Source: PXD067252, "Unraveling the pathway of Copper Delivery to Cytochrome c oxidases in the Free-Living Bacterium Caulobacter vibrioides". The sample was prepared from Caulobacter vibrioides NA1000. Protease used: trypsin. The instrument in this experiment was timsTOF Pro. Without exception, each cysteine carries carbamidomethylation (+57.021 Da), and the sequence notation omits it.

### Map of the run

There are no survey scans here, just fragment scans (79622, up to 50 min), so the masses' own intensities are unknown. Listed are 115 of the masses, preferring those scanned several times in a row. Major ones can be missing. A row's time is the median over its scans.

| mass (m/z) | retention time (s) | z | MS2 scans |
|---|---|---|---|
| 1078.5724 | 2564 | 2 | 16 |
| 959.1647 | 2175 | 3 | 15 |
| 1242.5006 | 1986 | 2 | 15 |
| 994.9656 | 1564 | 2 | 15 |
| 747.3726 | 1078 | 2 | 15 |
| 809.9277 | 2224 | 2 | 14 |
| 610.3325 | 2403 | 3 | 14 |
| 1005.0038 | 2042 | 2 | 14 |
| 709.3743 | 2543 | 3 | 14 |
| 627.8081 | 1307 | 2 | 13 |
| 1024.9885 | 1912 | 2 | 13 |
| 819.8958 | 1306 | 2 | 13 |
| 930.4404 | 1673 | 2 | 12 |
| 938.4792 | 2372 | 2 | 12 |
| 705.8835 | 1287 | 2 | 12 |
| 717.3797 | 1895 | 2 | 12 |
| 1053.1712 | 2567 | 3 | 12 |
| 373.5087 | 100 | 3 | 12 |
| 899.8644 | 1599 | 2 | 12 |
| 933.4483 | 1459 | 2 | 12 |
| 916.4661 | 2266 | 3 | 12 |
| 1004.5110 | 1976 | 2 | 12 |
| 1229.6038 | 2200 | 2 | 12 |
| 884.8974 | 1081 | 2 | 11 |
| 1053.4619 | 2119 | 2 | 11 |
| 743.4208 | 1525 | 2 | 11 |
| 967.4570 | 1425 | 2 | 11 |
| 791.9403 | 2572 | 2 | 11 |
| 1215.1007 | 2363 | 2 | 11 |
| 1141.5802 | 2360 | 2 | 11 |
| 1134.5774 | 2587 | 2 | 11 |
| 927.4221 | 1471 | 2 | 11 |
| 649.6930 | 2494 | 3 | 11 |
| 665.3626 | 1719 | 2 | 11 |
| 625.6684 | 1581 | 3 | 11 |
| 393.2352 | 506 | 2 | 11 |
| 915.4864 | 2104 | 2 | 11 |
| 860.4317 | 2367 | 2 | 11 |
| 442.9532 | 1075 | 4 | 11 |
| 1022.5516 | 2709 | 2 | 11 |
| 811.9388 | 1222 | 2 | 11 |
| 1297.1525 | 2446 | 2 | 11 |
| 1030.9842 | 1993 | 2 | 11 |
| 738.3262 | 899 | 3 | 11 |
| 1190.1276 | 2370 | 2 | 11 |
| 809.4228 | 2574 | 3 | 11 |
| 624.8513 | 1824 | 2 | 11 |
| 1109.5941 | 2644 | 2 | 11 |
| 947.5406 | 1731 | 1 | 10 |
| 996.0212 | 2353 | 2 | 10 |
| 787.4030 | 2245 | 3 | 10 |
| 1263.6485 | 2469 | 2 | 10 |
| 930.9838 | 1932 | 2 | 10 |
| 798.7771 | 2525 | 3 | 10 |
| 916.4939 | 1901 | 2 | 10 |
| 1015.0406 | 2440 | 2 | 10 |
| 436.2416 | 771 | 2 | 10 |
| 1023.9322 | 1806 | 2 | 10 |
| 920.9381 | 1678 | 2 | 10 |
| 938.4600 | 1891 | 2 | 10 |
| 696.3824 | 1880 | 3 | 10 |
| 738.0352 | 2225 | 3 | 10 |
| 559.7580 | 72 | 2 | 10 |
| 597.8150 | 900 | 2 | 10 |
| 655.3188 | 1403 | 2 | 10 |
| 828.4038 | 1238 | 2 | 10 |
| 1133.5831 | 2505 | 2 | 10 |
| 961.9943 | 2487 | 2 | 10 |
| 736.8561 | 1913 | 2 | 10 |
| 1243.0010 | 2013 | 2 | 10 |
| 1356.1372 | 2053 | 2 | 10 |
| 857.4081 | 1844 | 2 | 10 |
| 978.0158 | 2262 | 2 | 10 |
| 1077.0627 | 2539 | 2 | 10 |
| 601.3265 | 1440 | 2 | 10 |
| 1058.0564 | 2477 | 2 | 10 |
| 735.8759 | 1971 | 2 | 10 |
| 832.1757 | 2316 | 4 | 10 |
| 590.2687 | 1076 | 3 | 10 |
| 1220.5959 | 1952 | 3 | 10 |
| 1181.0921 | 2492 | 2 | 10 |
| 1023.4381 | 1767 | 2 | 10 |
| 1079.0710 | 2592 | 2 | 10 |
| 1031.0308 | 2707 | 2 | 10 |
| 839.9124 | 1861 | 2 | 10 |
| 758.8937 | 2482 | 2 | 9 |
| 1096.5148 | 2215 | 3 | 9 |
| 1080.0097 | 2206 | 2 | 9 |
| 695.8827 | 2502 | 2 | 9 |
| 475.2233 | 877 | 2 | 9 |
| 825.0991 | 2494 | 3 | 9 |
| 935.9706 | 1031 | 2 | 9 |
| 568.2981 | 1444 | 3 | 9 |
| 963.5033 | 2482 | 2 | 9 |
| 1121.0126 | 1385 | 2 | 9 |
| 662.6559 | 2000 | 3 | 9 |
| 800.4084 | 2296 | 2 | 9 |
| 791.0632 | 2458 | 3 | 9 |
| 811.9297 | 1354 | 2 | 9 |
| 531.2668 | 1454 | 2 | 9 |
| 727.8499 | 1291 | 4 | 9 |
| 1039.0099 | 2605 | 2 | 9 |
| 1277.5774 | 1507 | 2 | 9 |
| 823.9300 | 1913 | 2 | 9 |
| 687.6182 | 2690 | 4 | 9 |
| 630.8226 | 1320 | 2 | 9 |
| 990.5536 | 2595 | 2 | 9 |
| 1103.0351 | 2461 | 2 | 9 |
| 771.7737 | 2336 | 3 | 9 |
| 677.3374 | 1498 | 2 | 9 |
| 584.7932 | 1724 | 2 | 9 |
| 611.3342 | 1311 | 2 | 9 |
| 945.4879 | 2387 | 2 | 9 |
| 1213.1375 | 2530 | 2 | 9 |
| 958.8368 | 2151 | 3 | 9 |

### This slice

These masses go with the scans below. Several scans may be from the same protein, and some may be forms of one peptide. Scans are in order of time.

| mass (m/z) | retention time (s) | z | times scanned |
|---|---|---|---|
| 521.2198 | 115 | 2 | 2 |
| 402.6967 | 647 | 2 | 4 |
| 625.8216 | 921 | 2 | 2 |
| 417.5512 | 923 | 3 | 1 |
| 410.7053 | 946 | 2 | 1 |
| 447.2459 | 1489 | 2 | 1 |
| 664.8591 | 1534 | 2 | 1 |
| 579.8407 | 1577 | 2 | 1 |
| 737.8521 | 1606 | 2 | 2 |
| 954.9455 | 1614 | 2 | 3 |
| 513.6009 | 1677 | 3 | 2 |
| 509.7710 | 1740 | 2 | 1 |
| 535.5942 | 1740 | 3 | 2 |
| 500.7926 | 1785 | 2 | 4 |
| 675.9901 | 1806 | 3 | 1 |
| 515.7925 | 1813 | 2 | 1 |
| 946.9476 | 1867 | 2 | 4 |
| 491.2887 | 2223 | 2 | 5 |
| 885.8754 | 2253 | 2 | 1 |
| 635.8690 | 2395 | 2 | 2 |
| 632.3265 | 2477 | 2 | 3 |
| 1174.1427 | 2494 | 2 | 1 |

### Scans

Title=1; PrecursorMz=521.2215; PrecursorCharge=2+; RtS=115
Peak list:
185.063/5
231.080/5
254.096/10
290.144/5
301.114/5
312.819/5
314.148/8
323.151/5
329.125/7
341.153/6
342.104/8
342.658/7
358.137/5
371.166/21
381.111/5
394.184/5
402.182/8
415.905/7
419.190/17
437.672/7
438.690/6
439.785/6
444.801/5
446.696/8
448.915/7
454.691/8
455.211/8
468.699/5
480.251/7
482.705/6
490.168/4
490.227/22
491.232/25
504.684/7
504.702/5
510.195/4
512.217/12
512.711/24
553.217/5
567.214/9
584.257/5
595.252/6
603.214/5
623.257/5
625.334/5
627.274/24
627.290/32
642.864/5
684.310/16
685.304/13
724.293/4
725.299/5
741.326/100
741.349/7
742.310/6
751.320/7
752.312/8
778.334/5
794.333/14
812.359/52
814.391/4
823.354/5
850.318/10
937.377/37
Rank 1: DNAGGHAEDR (very strong, 99%)
From: CBS pair-family sensor histidine kinase/receiver domain protein (CCNA_03265, A0A0H3CCV4)
Ions assigned: 290.144 y2; 301.114 b3; 314.148 y5 2+; 342.658 y6 2+; 358.137 b4; 371.166 y7 2+; 419.190 y3; 490.227 y4; 512.217 prec-H2O 2+; 512.711 prec-NH3 2+; 623.257 b7; 627.290 y5; 684.310 y6; 724.293 y7-NH3; 741.326 y7; 812.359 y8

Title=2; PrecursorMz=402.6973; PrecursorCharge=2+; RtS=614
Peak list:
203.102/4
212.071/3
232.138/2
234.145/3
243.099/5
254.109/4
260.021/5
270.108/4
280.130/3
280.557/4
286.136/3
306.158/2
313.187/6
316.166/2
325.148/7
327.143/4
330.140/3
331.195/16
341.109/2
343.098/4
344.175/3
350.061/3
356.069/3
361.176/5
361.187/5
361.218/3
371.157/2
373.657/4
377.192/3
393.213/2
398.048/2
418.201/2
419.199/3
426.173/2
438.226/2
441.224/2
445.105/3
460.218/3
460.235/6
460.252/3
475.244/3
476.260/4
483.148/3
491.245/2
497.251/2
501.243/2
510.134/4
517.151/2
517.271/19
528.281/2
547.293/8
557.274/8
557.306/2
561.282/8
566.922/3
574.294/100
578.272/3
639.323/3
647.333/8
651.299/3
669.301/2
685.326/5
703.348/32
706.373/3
Rank 1: TEGGVEGR (very strong, 99%)
From: Alpha2 macroglobulin domain-containing extracellular protein (CCNA_03686, A0A0H3CDR9)
Ions assigned: 203.102 a2; 232.138 y2; 270.108 b3-H2O; 361.187 y3; 460.252 y4; 517.271 y5; 557.274 y6-NH3; 574.294 y6; 685.326 y7-H2O; 703.348 y7

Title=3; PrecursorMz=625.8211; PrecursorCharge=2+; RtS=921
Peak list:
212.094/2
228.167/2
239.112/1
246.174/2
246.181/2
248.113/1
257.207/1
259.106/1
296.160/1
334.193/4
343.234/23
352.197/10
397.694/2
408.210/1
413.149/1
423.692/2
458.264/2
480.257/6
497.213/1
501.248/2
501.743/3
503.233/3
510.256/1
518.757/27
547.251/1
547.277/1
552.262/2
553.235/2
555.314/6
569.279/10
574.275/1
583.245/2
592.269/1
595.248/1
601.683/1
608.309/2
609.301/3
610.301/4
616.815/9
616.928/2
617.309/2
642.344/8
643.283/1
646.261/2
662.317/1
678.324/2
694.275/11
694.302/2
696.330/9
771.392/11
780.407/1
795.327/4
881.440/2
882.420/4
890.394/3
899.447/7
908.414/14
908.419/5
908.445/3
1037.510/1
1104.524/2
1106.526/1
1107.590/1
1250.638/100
Rank 1: LTHQESPDPVK (very strong, 99%)
From: Alpha2 macroglobulin domain-containing extracellular protein (CCNA_03686, A0A0H3CDR9)
Ions assigned: 239.112 int. TH; 246.181 y2; 334.193 b3-H2O; 343.234 y3; 352.197 b3; 458.264 y4; 480.257 b4; 503.233 b9 2+; 518.757 y9 2+; 555.314 y5; 569.279 y10 2+; 592.269 b5-NH3; 609.301 b5; 616.815 prec-H2O 2+; 617.309 prec-NH3 2+; 642.344 y6; 678.324 b6-H2O; 696.330 b6; 771.392 y7; 881.440 y8-H2O; 882.420 y8-NH3; 890.394 b8-H2O; 899.447 y8; 908.414 b8; 1104.524 b10; 1250.638 prec

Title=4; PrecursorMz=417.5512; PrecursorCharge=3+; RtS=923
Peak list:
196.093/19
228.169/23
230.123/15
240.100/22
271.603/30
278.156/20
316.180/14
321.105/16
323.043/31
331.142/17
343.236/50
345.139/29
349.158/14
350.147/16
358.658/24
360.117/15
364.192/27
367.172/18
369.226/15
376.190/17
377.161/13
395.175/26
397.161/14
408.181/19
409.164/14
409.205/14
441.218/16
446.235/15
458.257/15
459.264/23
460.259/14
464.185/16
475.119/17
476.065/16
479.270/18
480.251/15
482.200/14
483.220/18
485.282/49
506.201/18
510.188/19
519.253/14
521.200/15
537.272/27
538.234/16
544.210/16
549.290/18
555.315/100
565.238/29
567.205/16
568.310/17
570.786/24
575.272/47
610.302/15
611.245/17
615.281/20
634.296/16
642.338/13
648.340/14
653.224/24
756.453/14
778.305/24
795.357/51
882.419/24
The same neutral mass as scan 3, at another charge and at about the same time. Shared peaks include scan 3's b4, y3, y4, y5 and y6.
Rank 1: LTHQESPDPVK (very strong, 99%)
From: Alpha2 macroglobulin domain-containing extracellular protein (CCNA_03686, A0A0H3CDR9)
Ions assigned: 228.169 y2-H2O; 278.156 y5 2+; 343.236 y3; 441.218 y8-H2O 2+; 458.257 y4; 480.251 b4; 555.315 y5; 642.338 y6; 882.419 y8-NH3

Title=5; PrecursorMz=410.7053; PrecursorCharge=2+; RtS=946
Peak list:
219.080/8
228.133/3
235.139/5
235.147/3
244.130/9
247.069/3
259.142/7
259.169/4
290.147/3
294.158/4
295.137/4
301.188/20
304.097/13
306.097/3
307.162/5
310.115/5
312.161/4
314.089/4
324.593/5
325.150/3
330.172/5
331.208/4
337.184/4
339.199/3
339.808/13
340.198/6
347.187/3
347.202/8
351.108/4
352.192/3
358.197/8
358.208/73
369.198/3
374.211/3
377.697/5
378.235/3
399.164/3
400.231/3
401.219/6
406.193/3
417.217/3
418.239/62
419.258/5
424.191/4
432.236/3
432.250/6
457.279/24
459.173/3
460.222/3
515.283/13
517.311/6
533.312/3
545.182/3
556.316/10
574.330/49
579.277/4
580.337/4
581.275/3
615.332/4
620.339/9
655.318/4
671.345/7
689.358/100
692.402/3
Rank 1: MDGVAATR (very strong, 99%)
From: CBS pair-family sensor histidine kinase/receiver domain protein (CCNA_03265, A0A0H3CCV4)
Ions assigned: 219.080 a2; 228.133 int. GVA; 244.130 int. AAT; 259.142 y2-NH3; 304.097 b3; 330.172 y3-NH3; 347.202 y3; 400.231 y4-H2O; 401.219 y4-NH3; 418.239 y4; 517.311 y5; 556.316 y6-H2O; 574.330 y6; 671.345 y7-H2O; 689.358 y7

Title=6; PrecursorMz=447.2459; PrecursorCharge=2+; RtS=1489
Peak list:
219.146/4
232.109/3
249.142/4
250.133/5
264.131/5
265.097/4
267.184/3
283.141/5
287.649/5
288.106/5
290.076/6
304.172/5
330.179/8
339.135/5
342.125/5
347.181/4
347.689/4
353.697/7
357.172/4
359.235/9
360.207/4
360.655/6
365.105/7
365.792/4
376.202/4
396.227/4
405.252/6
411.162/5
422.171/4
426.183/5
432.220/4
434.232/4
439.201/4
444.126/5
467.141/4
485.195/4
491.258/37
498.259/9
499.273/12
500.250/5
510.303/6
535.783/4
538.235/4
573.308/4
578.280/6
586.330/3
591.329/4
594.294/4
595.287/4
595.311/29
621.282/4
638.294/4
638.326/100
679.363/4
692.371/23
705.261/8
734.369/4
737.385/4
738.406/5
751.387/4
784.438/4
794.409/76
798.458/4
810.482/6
Rank 1: VGVFGSTAR (very strong, 99%)
From: Nucleotidyltransferase (CCNA_03176, A0A0H3CCG7)
Ions assigned: 330.179 y3-NH3; 434.232 y4; 491.258 y5; 638.326 y6; 737.385 y7; 794.409 y8

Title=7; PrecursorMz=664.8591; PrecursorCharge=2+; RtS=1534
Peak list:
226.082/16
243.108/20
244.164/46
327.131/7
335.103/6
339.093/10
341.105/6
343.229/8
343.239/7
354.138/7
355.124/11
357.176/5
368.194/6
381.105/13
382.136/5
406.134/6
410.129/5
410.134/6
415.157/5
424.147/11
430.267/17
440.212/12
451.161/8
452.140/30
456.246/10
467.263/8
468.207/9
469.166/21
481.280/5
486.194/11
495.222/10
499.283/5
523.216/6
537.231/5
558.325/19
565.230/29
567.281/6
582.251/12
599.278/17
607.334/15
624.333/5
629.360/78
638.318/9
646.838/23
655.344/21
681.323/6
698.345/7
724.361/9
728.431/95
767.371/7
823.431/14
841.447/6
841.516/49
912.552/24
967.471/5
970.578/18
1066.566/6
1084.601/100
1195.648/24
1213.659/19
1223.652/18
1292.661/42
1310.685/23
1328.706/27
Rank 1: unidentified

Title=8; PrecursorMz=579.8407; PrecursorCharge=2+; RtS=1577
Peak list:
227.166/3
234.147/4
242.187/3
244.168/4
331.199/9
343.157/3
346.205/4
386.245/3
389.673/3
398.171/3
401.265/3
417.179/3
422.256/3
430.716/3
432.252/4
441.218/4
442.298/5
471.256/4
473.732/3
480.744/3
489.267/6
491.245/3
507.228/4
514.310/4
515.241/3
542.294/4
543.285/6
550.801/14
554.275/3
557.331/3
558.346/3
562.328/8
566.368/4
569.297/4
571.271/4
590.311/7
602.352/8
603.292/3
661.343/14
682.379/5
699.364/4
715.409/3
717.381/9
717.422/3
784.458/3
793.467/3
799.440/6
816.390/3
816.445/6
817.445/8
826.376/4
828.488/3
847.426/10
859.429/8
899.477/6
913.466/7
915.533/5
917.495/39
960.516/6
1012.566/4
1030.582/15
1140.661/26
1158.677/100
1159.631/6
Rank 1: KLTVDLGTPSK (very strong, 99%)
From: Alpha2 macroglobulin domain-containing extracellular protein (CCNA_03686, A0A0H3CDR9)
Ions assigned: 234.147 y2; 242.187 b2; 331.199 y3; 432.252 y4; 442.298 b4; 471.256 y5-H2O; 489.267 y5; 557.331 b5; 602.352 y6; 699.364 y7-H2O; 717.381 y7; 816.445 y8; 828.488 b8; 899.477 y9-H2O; 917.495 y9; 1012.566 b10; 1030.582 y10; 1158.677 prec

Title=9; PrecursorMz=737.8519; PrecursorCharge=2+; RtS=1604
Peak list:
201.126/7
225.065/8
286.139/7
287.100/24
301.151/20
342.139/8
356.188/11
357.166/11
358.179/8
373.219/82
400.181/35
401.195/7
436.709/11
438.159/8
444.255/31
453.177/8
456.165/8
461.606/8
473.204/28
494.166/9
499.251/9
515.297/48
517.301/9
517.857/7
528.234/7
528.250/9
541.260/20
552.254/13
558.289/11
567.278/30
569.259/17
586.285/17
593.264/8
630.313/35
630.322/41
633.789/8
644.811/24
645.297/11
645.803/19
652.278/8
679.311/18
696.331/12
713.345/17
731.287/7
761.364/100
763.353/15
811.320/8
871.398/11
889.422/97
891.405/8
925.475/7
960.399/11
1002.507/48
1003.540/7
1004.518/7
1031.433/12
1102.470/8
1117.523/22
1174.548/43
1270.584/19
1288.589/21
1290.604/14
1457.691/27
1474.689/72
Rank 1: SVNGDLQMDAAPTR (very strong, 99%)
From: CBS pair-family sensor histidine kinase/receiver domain protein (CCNA_03265, A0A0H3CCV4)
Ions assigned: 286.139 int. GDL; 287.100 int. NGD; 301.151 b3; 356.188 y3-NH3; 358.179 b4; 373.219 y3; 400.181 int. NGDL; 436.709 y8-NH3 2+; 444.255 y4; 456.165 b5-NH3; 473.204 b5; 515.297 y5; 558.289 a6; 569.259 b6-NH3; 586.285 b6; 630.322 y6; 644.811 y12 2+; 696.331 b7-H2O; 761.364 y7; 871.398 y8-H2O; 889.422 y8; 960.399 b9; 1002.507 y9; 1031.433 b10; 1102.470 b11; 1117.523 y10; 1174.548 y11; 1270.584 y12-H2O; 1288.589 y12; 1474.689 prec

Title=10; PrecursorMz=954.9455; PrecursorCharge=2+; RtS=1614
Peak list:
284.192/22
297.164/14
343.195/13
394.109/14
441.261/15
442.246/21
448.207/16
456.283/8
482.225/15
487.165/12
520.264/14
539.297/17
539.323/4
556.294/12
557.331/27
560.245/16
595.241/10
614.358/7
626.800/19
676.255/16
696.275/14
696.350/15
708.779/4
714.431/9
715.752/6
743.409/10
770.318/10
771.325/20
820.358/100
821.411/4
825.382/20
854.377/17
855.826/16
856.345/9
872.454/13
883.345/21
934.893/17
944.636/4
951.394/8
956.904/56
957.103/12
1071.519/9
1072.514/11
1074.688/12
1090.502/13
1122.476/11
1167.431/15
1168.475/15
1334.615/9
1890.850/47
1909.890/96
Rank 1: LAVTATGQESMPM[+15.9949]GAGDTR (strong, 90%)
From: Alpha2 macroglobulin domain-containing extracellular protein (CCNA_03686, A0A0H3CDR9)
Ions assigned: 284.192 b3; 343.195 int. AVTA; 448.207 y4; 456.283 b5; 539.323 b6-H2O; 557.331 b6; 614.358 b7; 820.358 y8; 854.377 y17-NH3 2+; 951.394 y9; 1071.519 b11-H2O; 1072.514 b11-NH3

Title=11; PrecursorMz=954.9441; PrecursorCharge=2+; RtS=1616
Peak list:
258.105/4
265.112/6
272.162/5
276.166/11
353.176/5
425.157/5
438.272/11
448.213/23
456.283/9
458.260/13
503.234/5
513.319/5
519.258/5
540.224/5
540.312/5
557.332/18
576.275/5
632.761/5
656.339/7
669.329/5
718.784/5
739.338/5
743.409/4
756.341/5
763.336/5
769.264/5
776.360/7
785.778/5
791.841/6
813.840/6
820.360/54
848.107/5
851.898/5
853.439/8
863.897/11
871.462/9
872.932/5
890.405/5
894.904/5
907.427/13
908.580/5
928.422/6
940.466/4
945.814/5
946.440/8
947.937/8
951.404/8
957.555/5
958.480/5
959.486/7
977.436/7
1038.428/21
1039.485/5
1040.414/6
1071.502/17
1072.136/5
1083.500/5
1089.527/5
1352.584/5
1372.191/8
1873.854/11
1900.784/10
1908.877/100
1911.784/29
Same precursor as scan 10 and at about the same time. The peaks in common include that scan's b5, b6, y4, y8 and y9.
Rank 1: LAVTATGQESMPM[+15.9949]GAGDTR (very strong, 99%)
From: Alpha2 macroglobulin domain-containing extracellular protein (CCNA_03686, A0A0H3CDR9)
Ions assigned: 272.162 int. AVT; 276.166 y2; 438.272 b5-H2O; 448.213 y4; 456.283 b5; 519.258 y5; 557.332 b6; 576.275 y6; 718.784 y14-NH3 2+; 820.360 y8; 853.439 b9-H2O; 871.462 b9; 940.466 b10-H2O; 946.440 prec-NH3 2+; 951.404 y9; 958.480 b10; 1038.428 y10; 1071.502 b11-H2O; 1089.527 b11; 1352.584 y13; 1908.877 prec

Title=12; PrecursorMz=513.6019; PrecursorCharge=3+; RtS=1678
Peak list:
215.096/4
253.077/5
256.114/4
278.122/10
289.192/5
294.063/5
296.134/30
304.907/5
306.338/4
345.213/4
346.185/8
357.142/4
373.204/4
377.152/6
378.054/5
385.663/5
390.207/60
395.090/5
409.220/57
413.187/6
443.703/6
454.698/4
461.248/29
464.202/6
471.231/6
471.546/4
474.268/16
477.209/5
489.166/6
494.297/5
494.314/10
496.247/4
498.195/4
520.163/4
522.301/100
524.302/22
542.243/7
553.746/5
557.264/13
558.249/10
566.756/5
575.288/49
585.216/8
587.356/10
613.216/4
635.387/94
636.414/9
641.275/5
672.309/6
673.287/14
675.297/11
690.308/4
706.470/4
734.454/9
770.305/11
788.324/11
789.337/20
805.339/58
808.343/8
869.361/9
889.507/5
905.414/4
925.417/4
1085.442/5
Rank 1: SAHILIVDDNATNR (very strong, 99%)
From: CBS pair-family sensor histidine kinase/receiver domain protein (CCNA_03265, A0A0H3CCV4)
Ions assigned: 278.122 b3-H2O; 296.134 b3; 390.207 y3; 409.220 b4; 443.703 y8-H2O 2+; 461.248 y4; 522.301 b5; 575.288 y5; 635.387 b6; 672.309 y6-H2O; 673.287 y6-NH3; 690.308 y6; 734.454 b7; 788.324 y7-NH3; 805.339 y7

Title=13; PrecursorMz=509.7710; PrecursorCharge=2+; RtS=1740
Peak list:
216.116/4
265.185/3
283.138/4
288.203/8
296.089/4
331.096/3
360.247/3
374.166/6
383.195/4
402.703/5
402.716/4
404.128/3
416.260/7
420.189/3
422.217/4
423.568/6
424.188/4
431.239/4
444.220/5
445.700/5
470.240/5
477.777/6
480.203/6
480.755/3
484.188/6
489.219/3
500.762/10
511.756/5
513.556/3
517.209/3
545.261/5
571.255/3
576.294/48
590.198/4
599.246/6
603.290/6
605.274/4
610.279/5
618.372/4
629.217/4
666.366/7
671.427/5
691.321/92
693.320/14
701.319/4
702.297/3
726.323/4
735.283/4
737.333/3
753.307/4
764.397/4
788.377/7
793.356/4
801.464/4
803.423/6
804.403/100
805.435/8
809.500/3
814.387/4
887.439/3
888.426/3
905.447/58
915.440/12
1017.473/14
Rank 1: ITLDCQLR (very strong, 99%)
From: CBS pair-family sensor histidine kinase/receiver domain protein (CCNA_03265, A0A0H3CCV4)
Ions assigned: 288.203 y2; 402.703 y6 2+; 416.260 y3; 444.220 y7-H2O 2+; 500.762 prec-H2O 2+; 517.209 int. LDCQ; 576.294 y4; 603.290 b5; 691.321 y5; 804.403 y6; 887.439 y7-H2O; 888.426 y7-NH3; 905.447 y7

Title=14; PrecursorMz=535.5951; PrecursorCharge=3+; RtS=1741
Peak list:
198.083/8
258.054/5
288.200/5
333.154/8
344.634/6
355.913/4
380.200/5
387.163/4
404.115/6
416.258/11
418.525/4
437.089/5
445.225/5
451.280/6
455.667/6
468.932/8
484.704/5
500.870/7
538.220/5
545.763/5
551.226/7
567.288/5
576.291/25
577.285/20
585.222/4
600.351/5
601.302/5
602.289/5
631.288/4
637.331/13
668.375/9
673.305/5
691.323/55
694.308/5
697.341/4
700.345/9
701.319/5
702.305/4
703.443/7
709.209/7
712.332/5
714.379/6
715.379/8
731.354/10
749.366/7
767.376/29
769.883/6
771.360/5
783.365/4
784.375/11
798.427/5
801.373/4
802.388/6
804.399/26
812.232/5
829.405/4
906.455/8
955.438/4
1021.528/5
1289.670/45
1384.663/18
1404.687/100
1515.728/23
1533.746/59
Against scan 13, the neutral mass is about 586.24 Da heavier. The peaks in common include scan 13's y2, y3, y4, y5 and y6.
Rank 1: AEDDRITLDCQLR (very strong, 99%)
From: CBS pair-family sensor histidine kinase/receiver domain protein (CCNA_03265, A0A0H3CCV4)
Ions assigned: 288.200 y2; 387.163 int. DDR; 416.258 y3; 576.291 y4; 673.305 y5-H2O; 691.323 y5; 767.376 y12 2+; 783.365 b7-H2O; 801.373 b7; 804.399 y6; 1289.670 y10; 1404.687 y11; 1515.728 y12-H2O; 1533.746 y12

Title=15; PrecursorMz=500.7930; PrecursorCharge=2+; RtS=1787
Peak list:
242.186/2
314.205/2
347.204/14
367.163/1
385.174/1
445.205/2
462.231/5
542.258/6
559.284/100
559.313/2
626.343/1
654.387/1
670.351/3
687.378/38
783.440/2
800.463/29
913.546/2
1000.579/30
Rank 1: unknown

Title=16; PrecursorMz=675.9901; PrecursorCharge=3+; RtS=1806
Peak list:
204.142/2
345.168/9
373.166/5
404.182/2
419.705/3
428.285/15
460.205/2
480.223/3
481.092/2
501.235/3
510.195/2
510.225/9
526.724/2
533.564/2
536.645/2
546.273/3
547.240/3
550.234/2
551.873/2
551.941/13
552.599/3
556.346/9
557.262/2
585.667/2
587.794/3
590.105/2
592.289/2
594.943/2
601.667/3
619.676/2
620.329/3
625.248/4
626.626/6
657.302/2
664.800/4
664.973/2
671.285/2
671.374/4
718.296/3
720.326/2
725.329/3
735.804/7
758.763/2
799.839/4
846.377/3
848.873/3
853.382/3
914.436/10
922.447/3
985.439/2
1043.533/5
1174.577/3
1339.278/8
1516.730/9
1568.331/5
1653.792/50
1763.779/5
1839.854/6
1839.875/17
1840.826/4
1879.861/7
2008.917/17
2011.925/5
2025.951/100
Rank 1: WWHDVQMKDEDQPIAK (very strong, 99%)
From: Alpha2 macroglobulin domain-containing extracellular protein (CCNA_03686, A0A0H3CDR9)
Ions assigned: 345.168 a2; 373.166 b2; 428.285 y4; 480.223 int. HDVQ; 510.225 b3; 556.346 y5; 587.794 y10 2+; 625.248 b4; 671.374 y6; 735.804 b11 2+; 799.839 b12 2+; 1043.533 y9; 1174.577 y10; 1516.730 y13; 1653.792 y14; 1839.875 y15; 1879.861 b15; 2025.951 prec

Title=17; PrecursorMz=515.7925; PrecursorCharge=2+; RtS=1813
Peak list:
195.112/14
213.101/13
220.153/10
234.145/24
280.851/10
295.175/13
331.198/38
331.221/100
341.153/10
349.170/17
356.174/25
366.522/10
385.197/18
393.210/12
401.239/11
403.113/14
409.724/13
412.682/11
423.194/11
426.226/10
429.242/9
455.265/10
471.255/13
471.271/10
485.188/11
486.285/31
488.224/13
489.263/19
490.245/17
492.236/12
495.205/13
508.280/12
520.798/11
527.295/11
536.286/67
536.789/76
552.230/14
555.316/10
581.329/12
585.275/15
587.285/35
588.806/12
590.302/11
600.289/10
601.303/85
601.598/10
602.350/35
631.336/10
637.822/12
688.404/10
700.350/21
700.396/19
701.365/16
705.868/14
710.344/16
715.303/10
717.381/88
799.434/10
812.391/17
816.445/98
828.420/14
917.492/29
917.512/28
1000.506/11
Against scan 8, the neutral mass is about 128.10 Da lighter. The peaks in common include scan 8's y2, y3, y5, y6, y7, y8 and y9. Shifted by that mass: scan 8's b8 to 700.396 (b7 here).
Rank 1: LTVDLGTPSK (very strong, 99%)
From: Alpha2 macroglobulin domain-containing extracellular protein (CCNA_03686, A0A0H3CDR9)
Ions assigned: 234.145 y2; 331.198 y3; 471.255 y5-H2O; 489.263 y5; 581.329 b6-H2O; 602.350 y6; 700.350 y7-NH3; 700.396 b7; 717.381 y7; 816.445 y8; 917.492 y9

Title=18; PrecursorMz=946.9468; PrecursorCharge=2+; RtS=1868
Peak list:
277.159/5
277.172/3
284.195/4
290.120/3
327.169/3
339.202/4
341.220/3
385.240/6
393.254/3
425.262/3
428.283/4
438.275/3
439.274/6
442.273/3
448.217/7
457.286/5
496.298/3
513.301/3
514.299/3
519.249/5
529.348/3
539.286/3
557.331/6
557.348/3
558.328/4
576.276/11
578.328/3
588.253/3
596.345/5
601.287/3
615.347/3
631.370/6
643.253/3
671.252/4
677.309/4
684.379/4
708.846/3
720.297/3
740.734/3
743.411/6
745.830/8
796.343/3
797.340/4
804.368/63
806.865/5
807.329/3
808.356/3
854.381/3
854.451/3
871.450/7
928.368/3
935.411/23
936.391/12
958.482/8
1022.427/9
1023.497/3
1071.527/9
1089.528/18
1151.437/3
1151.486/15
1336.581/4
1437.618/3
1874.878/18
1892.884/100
Compared with scan 11, the neutral mass is about 15.99 Da lighter. Shared peaks include scan 11's b6, b9, b10, b11, y4, y5 and y6. Shifted by that mass: that scan's y8 to 804.368, y9 to 935.411, y10 to 1022.427, y13 to 1336.581.
Rank 1: LAVTATGQESMPMGAGDTR (very strong, 99%)
From: Alpha2 macroglobulin domain-containing extracellular protein (CCNA_03686, A0A0H3CDR9)
Ions assigned: 284.195 b3; 385.240 b4; 438.275 b5-H2O; 448.217 y4; 519.249 y5; 557.331 b6; 576.276 y6; 596.345 b7-H2O; 745.830 y15-H2O 2+; 796.343 y16-H2O 2+; 804.368 y8; 871.450 b9; 935.411 y9; 958.482 b10; 1022.427 y10; 1071.527 b11-H2O; 1089.528 b11; 1151.486 y11; 1336.581 y13; 1437.618 y14; 1892.884 prec

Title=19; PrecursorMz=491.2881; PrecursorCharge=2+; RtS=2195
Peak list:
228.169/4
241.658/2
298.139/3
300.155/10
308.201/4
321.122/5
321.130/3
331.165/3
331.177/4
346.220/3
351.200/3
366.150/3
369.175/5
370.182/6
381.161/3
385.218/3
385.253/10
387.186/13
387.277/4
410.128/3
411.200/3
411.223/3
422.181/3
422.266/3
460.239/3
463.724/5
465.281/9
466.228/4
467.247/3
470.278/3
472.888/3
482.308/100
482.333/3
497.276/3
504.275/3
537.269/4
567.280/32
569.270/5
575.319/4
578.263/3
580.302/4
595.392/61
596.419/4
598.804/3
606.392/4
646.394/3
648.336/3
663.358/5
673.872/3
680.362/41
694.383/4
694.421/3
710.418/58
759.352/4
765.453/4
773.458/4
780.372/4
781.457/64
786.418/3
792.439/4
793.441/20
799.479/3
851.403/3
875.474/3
Rank 1: SLADLPPLR (very strong, 99%)
From: Ribosomal RNA small subunit methyltransferase A (rsmA, A0A0H3C862)
Ions assigned: 241.658 y4 2+; 369.175 b4-H2O; 385.253 y3; 387.186 b4; 465.281 y4-NH3; 482.308 y4; 595.392 y5; 694.383 b7; 710.418 y6; 781.457 y7
Probable co-eluting peptide: DALLTDFGK (2+), giving 300.155 b3; 351.200 y3; 466.228 y4; 567.280 y5; 680.362 y6; 793.441 y7

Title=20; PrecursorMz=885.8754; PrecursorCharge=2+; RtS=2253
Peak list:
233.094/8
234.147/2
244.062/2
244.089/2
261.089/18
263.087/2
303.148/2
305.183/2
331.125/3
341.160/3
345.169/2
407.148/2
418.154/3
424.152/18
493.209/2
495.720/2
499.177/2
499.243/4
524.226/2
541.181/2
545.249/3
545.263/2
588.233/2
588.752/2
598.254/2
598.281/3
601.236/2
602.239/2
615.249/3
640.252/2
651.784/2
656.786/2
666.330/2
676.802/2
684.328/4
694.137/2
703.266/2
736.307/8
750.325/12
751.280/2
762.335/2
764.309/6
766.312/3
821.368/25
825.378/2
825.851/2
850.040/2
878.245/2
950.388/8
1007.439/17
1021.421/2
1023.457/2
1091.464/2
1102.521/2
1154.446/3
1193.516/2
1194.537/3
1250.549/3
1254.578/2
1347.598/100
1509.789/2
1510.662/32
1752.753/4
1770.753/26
Rank 1: MEYPGWWASNEDASK (very strong, 99%)
From: Alpha2 macroglobulin domain-containing extracellular protein (CCNA_03686, A0A0H3CDR9)
Ions assigned: 233.094 a2; 234.147 y2; 261.089 b2; 305.183 y3; 331.125 int. SNE; 341.160 int. PGW; 424.152 b3; 495.720 y9-NH3 2+; 588.752 y10-NH3 2+; 598.281 int. PGWWA; 750.325 y7; 764.309 b6; 821.368 y8; 950.388 b7; 1007.439 y9; 1021.421 b8; 1193.516 y10; 1250.549 y11; 1347.598 y12; 1510.662 y13; 1770.753 prec

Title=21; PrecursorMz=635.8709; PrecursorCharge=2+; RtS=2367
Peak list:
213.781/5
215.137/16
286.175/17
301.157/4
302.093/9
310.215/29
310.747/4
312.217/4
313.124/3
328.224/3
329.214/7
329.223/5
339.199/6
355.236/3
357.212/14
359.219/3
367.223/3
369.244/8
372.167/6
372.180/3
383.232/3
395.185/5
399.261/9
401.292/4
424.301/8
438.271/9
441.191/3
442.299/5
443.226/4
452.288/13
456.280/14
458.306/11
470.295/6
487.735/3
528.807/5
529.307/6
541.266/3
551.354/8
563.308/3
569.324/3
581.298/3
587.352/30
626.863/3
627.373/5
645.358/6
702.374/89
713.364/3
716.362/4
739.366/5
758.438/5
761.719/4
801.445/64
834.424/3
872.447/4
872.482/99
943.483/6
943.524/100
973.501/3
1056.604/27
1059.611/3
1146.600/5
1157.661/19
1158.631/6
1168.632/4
Rank 1: ITIAAVDEGILR (very strong, 99%)
From: Alpha2 macroglobulin domain-containing extracellular protein (CCNA_03686, A0A0H3CDR9)
Ions assigned: 215.137 b2; 286.175 int. TIA; 310.215 b3-H2O; 328.224 b3; 355.236 int. IAAV; 357.212 int. TIAA; 399.261 b4; 401.292 y3; 442.299 a5; 452.288 b5-H2O; 458.306 y4; 470.295 b5; 528.807 y10 2+; 529.307 y10 2+ iso1; 551.354 b6-H2O; 587.352 y5; 626.863 prec-H2O 2+; 702.374 y6; 801.445 y7; 872.482 y8; 943.524 y9; 1056.604 y10; 1157.661 y11

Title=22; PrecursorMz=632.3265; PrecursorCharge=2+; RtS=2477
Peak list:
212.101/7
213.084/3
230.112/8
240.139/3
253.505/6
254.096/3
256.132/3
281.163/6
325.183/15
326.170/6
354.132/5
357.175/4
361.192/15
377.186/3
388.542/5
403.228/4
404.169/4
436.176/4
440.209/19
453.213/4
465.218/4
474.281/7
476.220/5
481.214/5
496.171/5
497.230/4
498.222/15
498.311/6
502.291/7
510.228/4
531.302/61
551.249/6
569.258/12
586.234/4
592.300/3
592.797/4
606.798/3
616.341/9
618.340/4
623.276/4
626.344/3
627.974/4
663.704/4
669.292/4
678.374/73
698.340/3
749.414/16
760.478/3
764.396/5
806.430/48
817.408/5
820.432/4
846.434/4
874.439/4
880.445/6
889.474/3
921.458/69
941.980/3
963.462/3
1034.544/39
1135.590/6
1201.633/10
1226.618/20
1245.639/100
Rank 1: QTLDGAFGLWR (very strong, 99%)
From: Alpha2 macroglobulin domain-containing extracellular protein (CCNA_03686, A0A0H3CDR9)
Ions assigned: 212.101 b2-H2O; 213.084 b2-NH3; 230.112 b2; 325.183 b3-H2O; 326.170 b3-NH3; 357.175 int. LDGA; 361.192 y2; 440.209 b4-H2O; 474.281 y3; 497.230 b5-H2O; 498.222 b5-NH3; 531.302 y4; 569.258 b6-NH3; 678.374 y5; 749.414 y6; 806.430 y7; 921.458 y8; 1034.544 y9; 1135.590 y10

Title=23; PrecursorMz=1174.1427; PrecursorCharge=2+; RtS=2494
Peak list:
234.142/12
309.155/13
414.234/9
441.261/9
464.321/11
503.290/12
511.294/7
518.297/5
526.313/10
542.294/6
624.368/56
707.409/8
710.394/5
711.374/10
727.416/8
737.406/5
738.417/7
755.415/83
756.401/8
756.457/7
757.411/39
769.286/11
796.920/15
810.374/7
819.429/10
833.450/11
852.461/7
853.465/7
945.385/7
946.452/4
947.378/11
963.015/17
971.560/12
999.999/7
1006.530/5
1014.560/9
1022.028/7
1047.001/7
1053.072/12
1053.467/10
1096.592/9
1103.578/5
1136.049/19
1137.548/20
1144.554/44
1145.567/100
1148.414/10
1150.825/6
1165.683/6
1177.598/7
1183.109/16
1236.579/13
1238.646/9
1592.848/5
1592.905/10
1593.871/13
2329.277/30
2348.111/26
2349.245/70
Rank 1: GATPIALMPPGTAPTPIGSVNAVSK (strong, 90%)
From: Aminotransferase domain protein (CCNA_02496, A0A0H3CAN4)
Ions assigned: 234.142 y2; 309.155 b4-H2O; 511.294 b6; 518.297 y5; 624.368 b7; 727.416 a8; 737.406 b8-H2O; 755.415 b8; 852.461 b9; 853.465 y18-H2O 2+; 971.560 y10; 1006.530 b11; 1592.848 y17

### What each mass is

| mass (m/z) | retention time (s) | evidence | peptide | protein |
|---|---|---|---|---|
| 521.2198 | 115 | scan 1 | DNAGGHAEDR | CBS pair-family sensor histidine kinase/receiver domain protein (A0A0H3CCV4) |
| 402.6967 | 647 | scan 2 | TEGGVEGR | Alpha2 macroglobulin domain-containing extracellular protein (A0A0H3CDR9) |
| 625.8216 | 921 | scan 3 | LTHQESPDPVK | Alpha2 macroglobulin domain-containing extracellular protein (A0A0H3CDR9) |
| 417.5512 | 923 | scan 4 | LTHQESPDPVK | Alpha2 macroglobulin domain-containing extracellular protein (A0A0H3CDR9) |
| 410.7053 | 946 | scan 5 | MDGVAATR | CBS pair-family sensor histidine kinase/receiver domain protein (A0A0H3CCV4) |
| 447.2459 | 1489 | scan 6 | VGVFGSTAR | Nucleotidyltransferase (A0A0H3CCG7) |
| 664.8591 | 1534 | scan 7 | no label | - |
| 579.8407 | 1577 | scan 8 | KLTVDLGTPSK | Alpha2 macroglobulin domain-containing extracellular protein (A0A0H3CDR9) |
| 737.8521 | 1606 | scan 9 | SVNGDLQMDAAPTR | CBS pair-family sensor histidine kinase/receiver domain protein (A0A0H3CCV4) |
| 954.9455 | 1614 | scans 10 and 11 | LAVTATGQESMPM[+15.9949]GAGDTR | Alpha2 macroglobulin domain-containing extracellular protein (A0A0H3CDR9) |
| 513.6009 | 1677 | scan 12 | SAHILIVDDNATNR | CBS pair-family sensor histidine kinase/receiver domain protein (A0A0H3CCV4) |
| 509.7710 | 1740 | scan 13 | ITLDCQLR | CBS pair-family sensor histidine kinase/receiver domain protein (A0A0H3CCV4) |
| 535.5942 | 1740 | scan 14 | AEDDRITLDCQLR | CBS pair-family sensor histidine kinase/receiver domain protein (A0A0H3CCV4) |
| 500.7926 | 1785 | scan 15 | no label | - |
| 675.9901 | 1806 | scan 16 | WWHDVQMKDEDQPIAK | Alpha2 macroglobulin domain-containing extracellular protein (A0A0H3CDR9) |
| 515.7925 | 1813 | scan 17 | LTVDLGTPSK | Alpha2 macroglobulin domain-containing extracellular protein (A0A0H3CDR9) |
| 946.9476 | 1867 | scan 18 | LAVTATGQESMPMGAGDTR | Alpha2 macroglobulin domain-containing extracellular protein (A0A0H3CDR9) |
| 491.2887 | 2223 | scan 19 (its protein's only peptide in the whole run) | SLADLPPLR | rsmA (rests on one peptide) |
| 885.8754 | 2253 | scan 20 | MEYPGWWASNEDASK | Alpha2 macroglobulin domain-containing extracellular protein (A0A0H3CDR9) |
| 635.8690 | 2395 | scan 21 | ITIAAVDEGILR | Alpha2 macroglobulin domain-containing extracellular protein (A0A0H3CDR9) |
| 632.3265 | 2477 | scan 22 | QTLDGAFGLWR | Alpha2 macroglobulin domain-containing extracellular protein (A0A0H3CDR9) |
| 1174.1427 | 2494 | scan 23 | GATPIALMPPGTAPTPIGSVNAVSK | Aminotransferase domain protein (A0A0H3CAN4) |

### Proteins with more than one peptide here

- Scans 1, 5, 9, 12, 13 and 14: 6 peptides of CBS pair-family sensor histidine kinase/receiver domain protein (CCNA_03265, A0A0H3CCV4). These scans cover residues 198-211, 280-302, 379-392 and 436-443 of its 510 residues.
- Scans 2, 3, 4, 8, 10, 11, 16, 17, 18, 20, 21 and 22: 9 peptides of Alpha2 macroglobulin domain-containing extracellular protein (CCNA_03686, A0A0H3CDR9). These scans cover residues 437-444, 554-572, 904-914, 938-960, 1262-1272, 1328-1342 and 1373-1388 of its 1686 residues.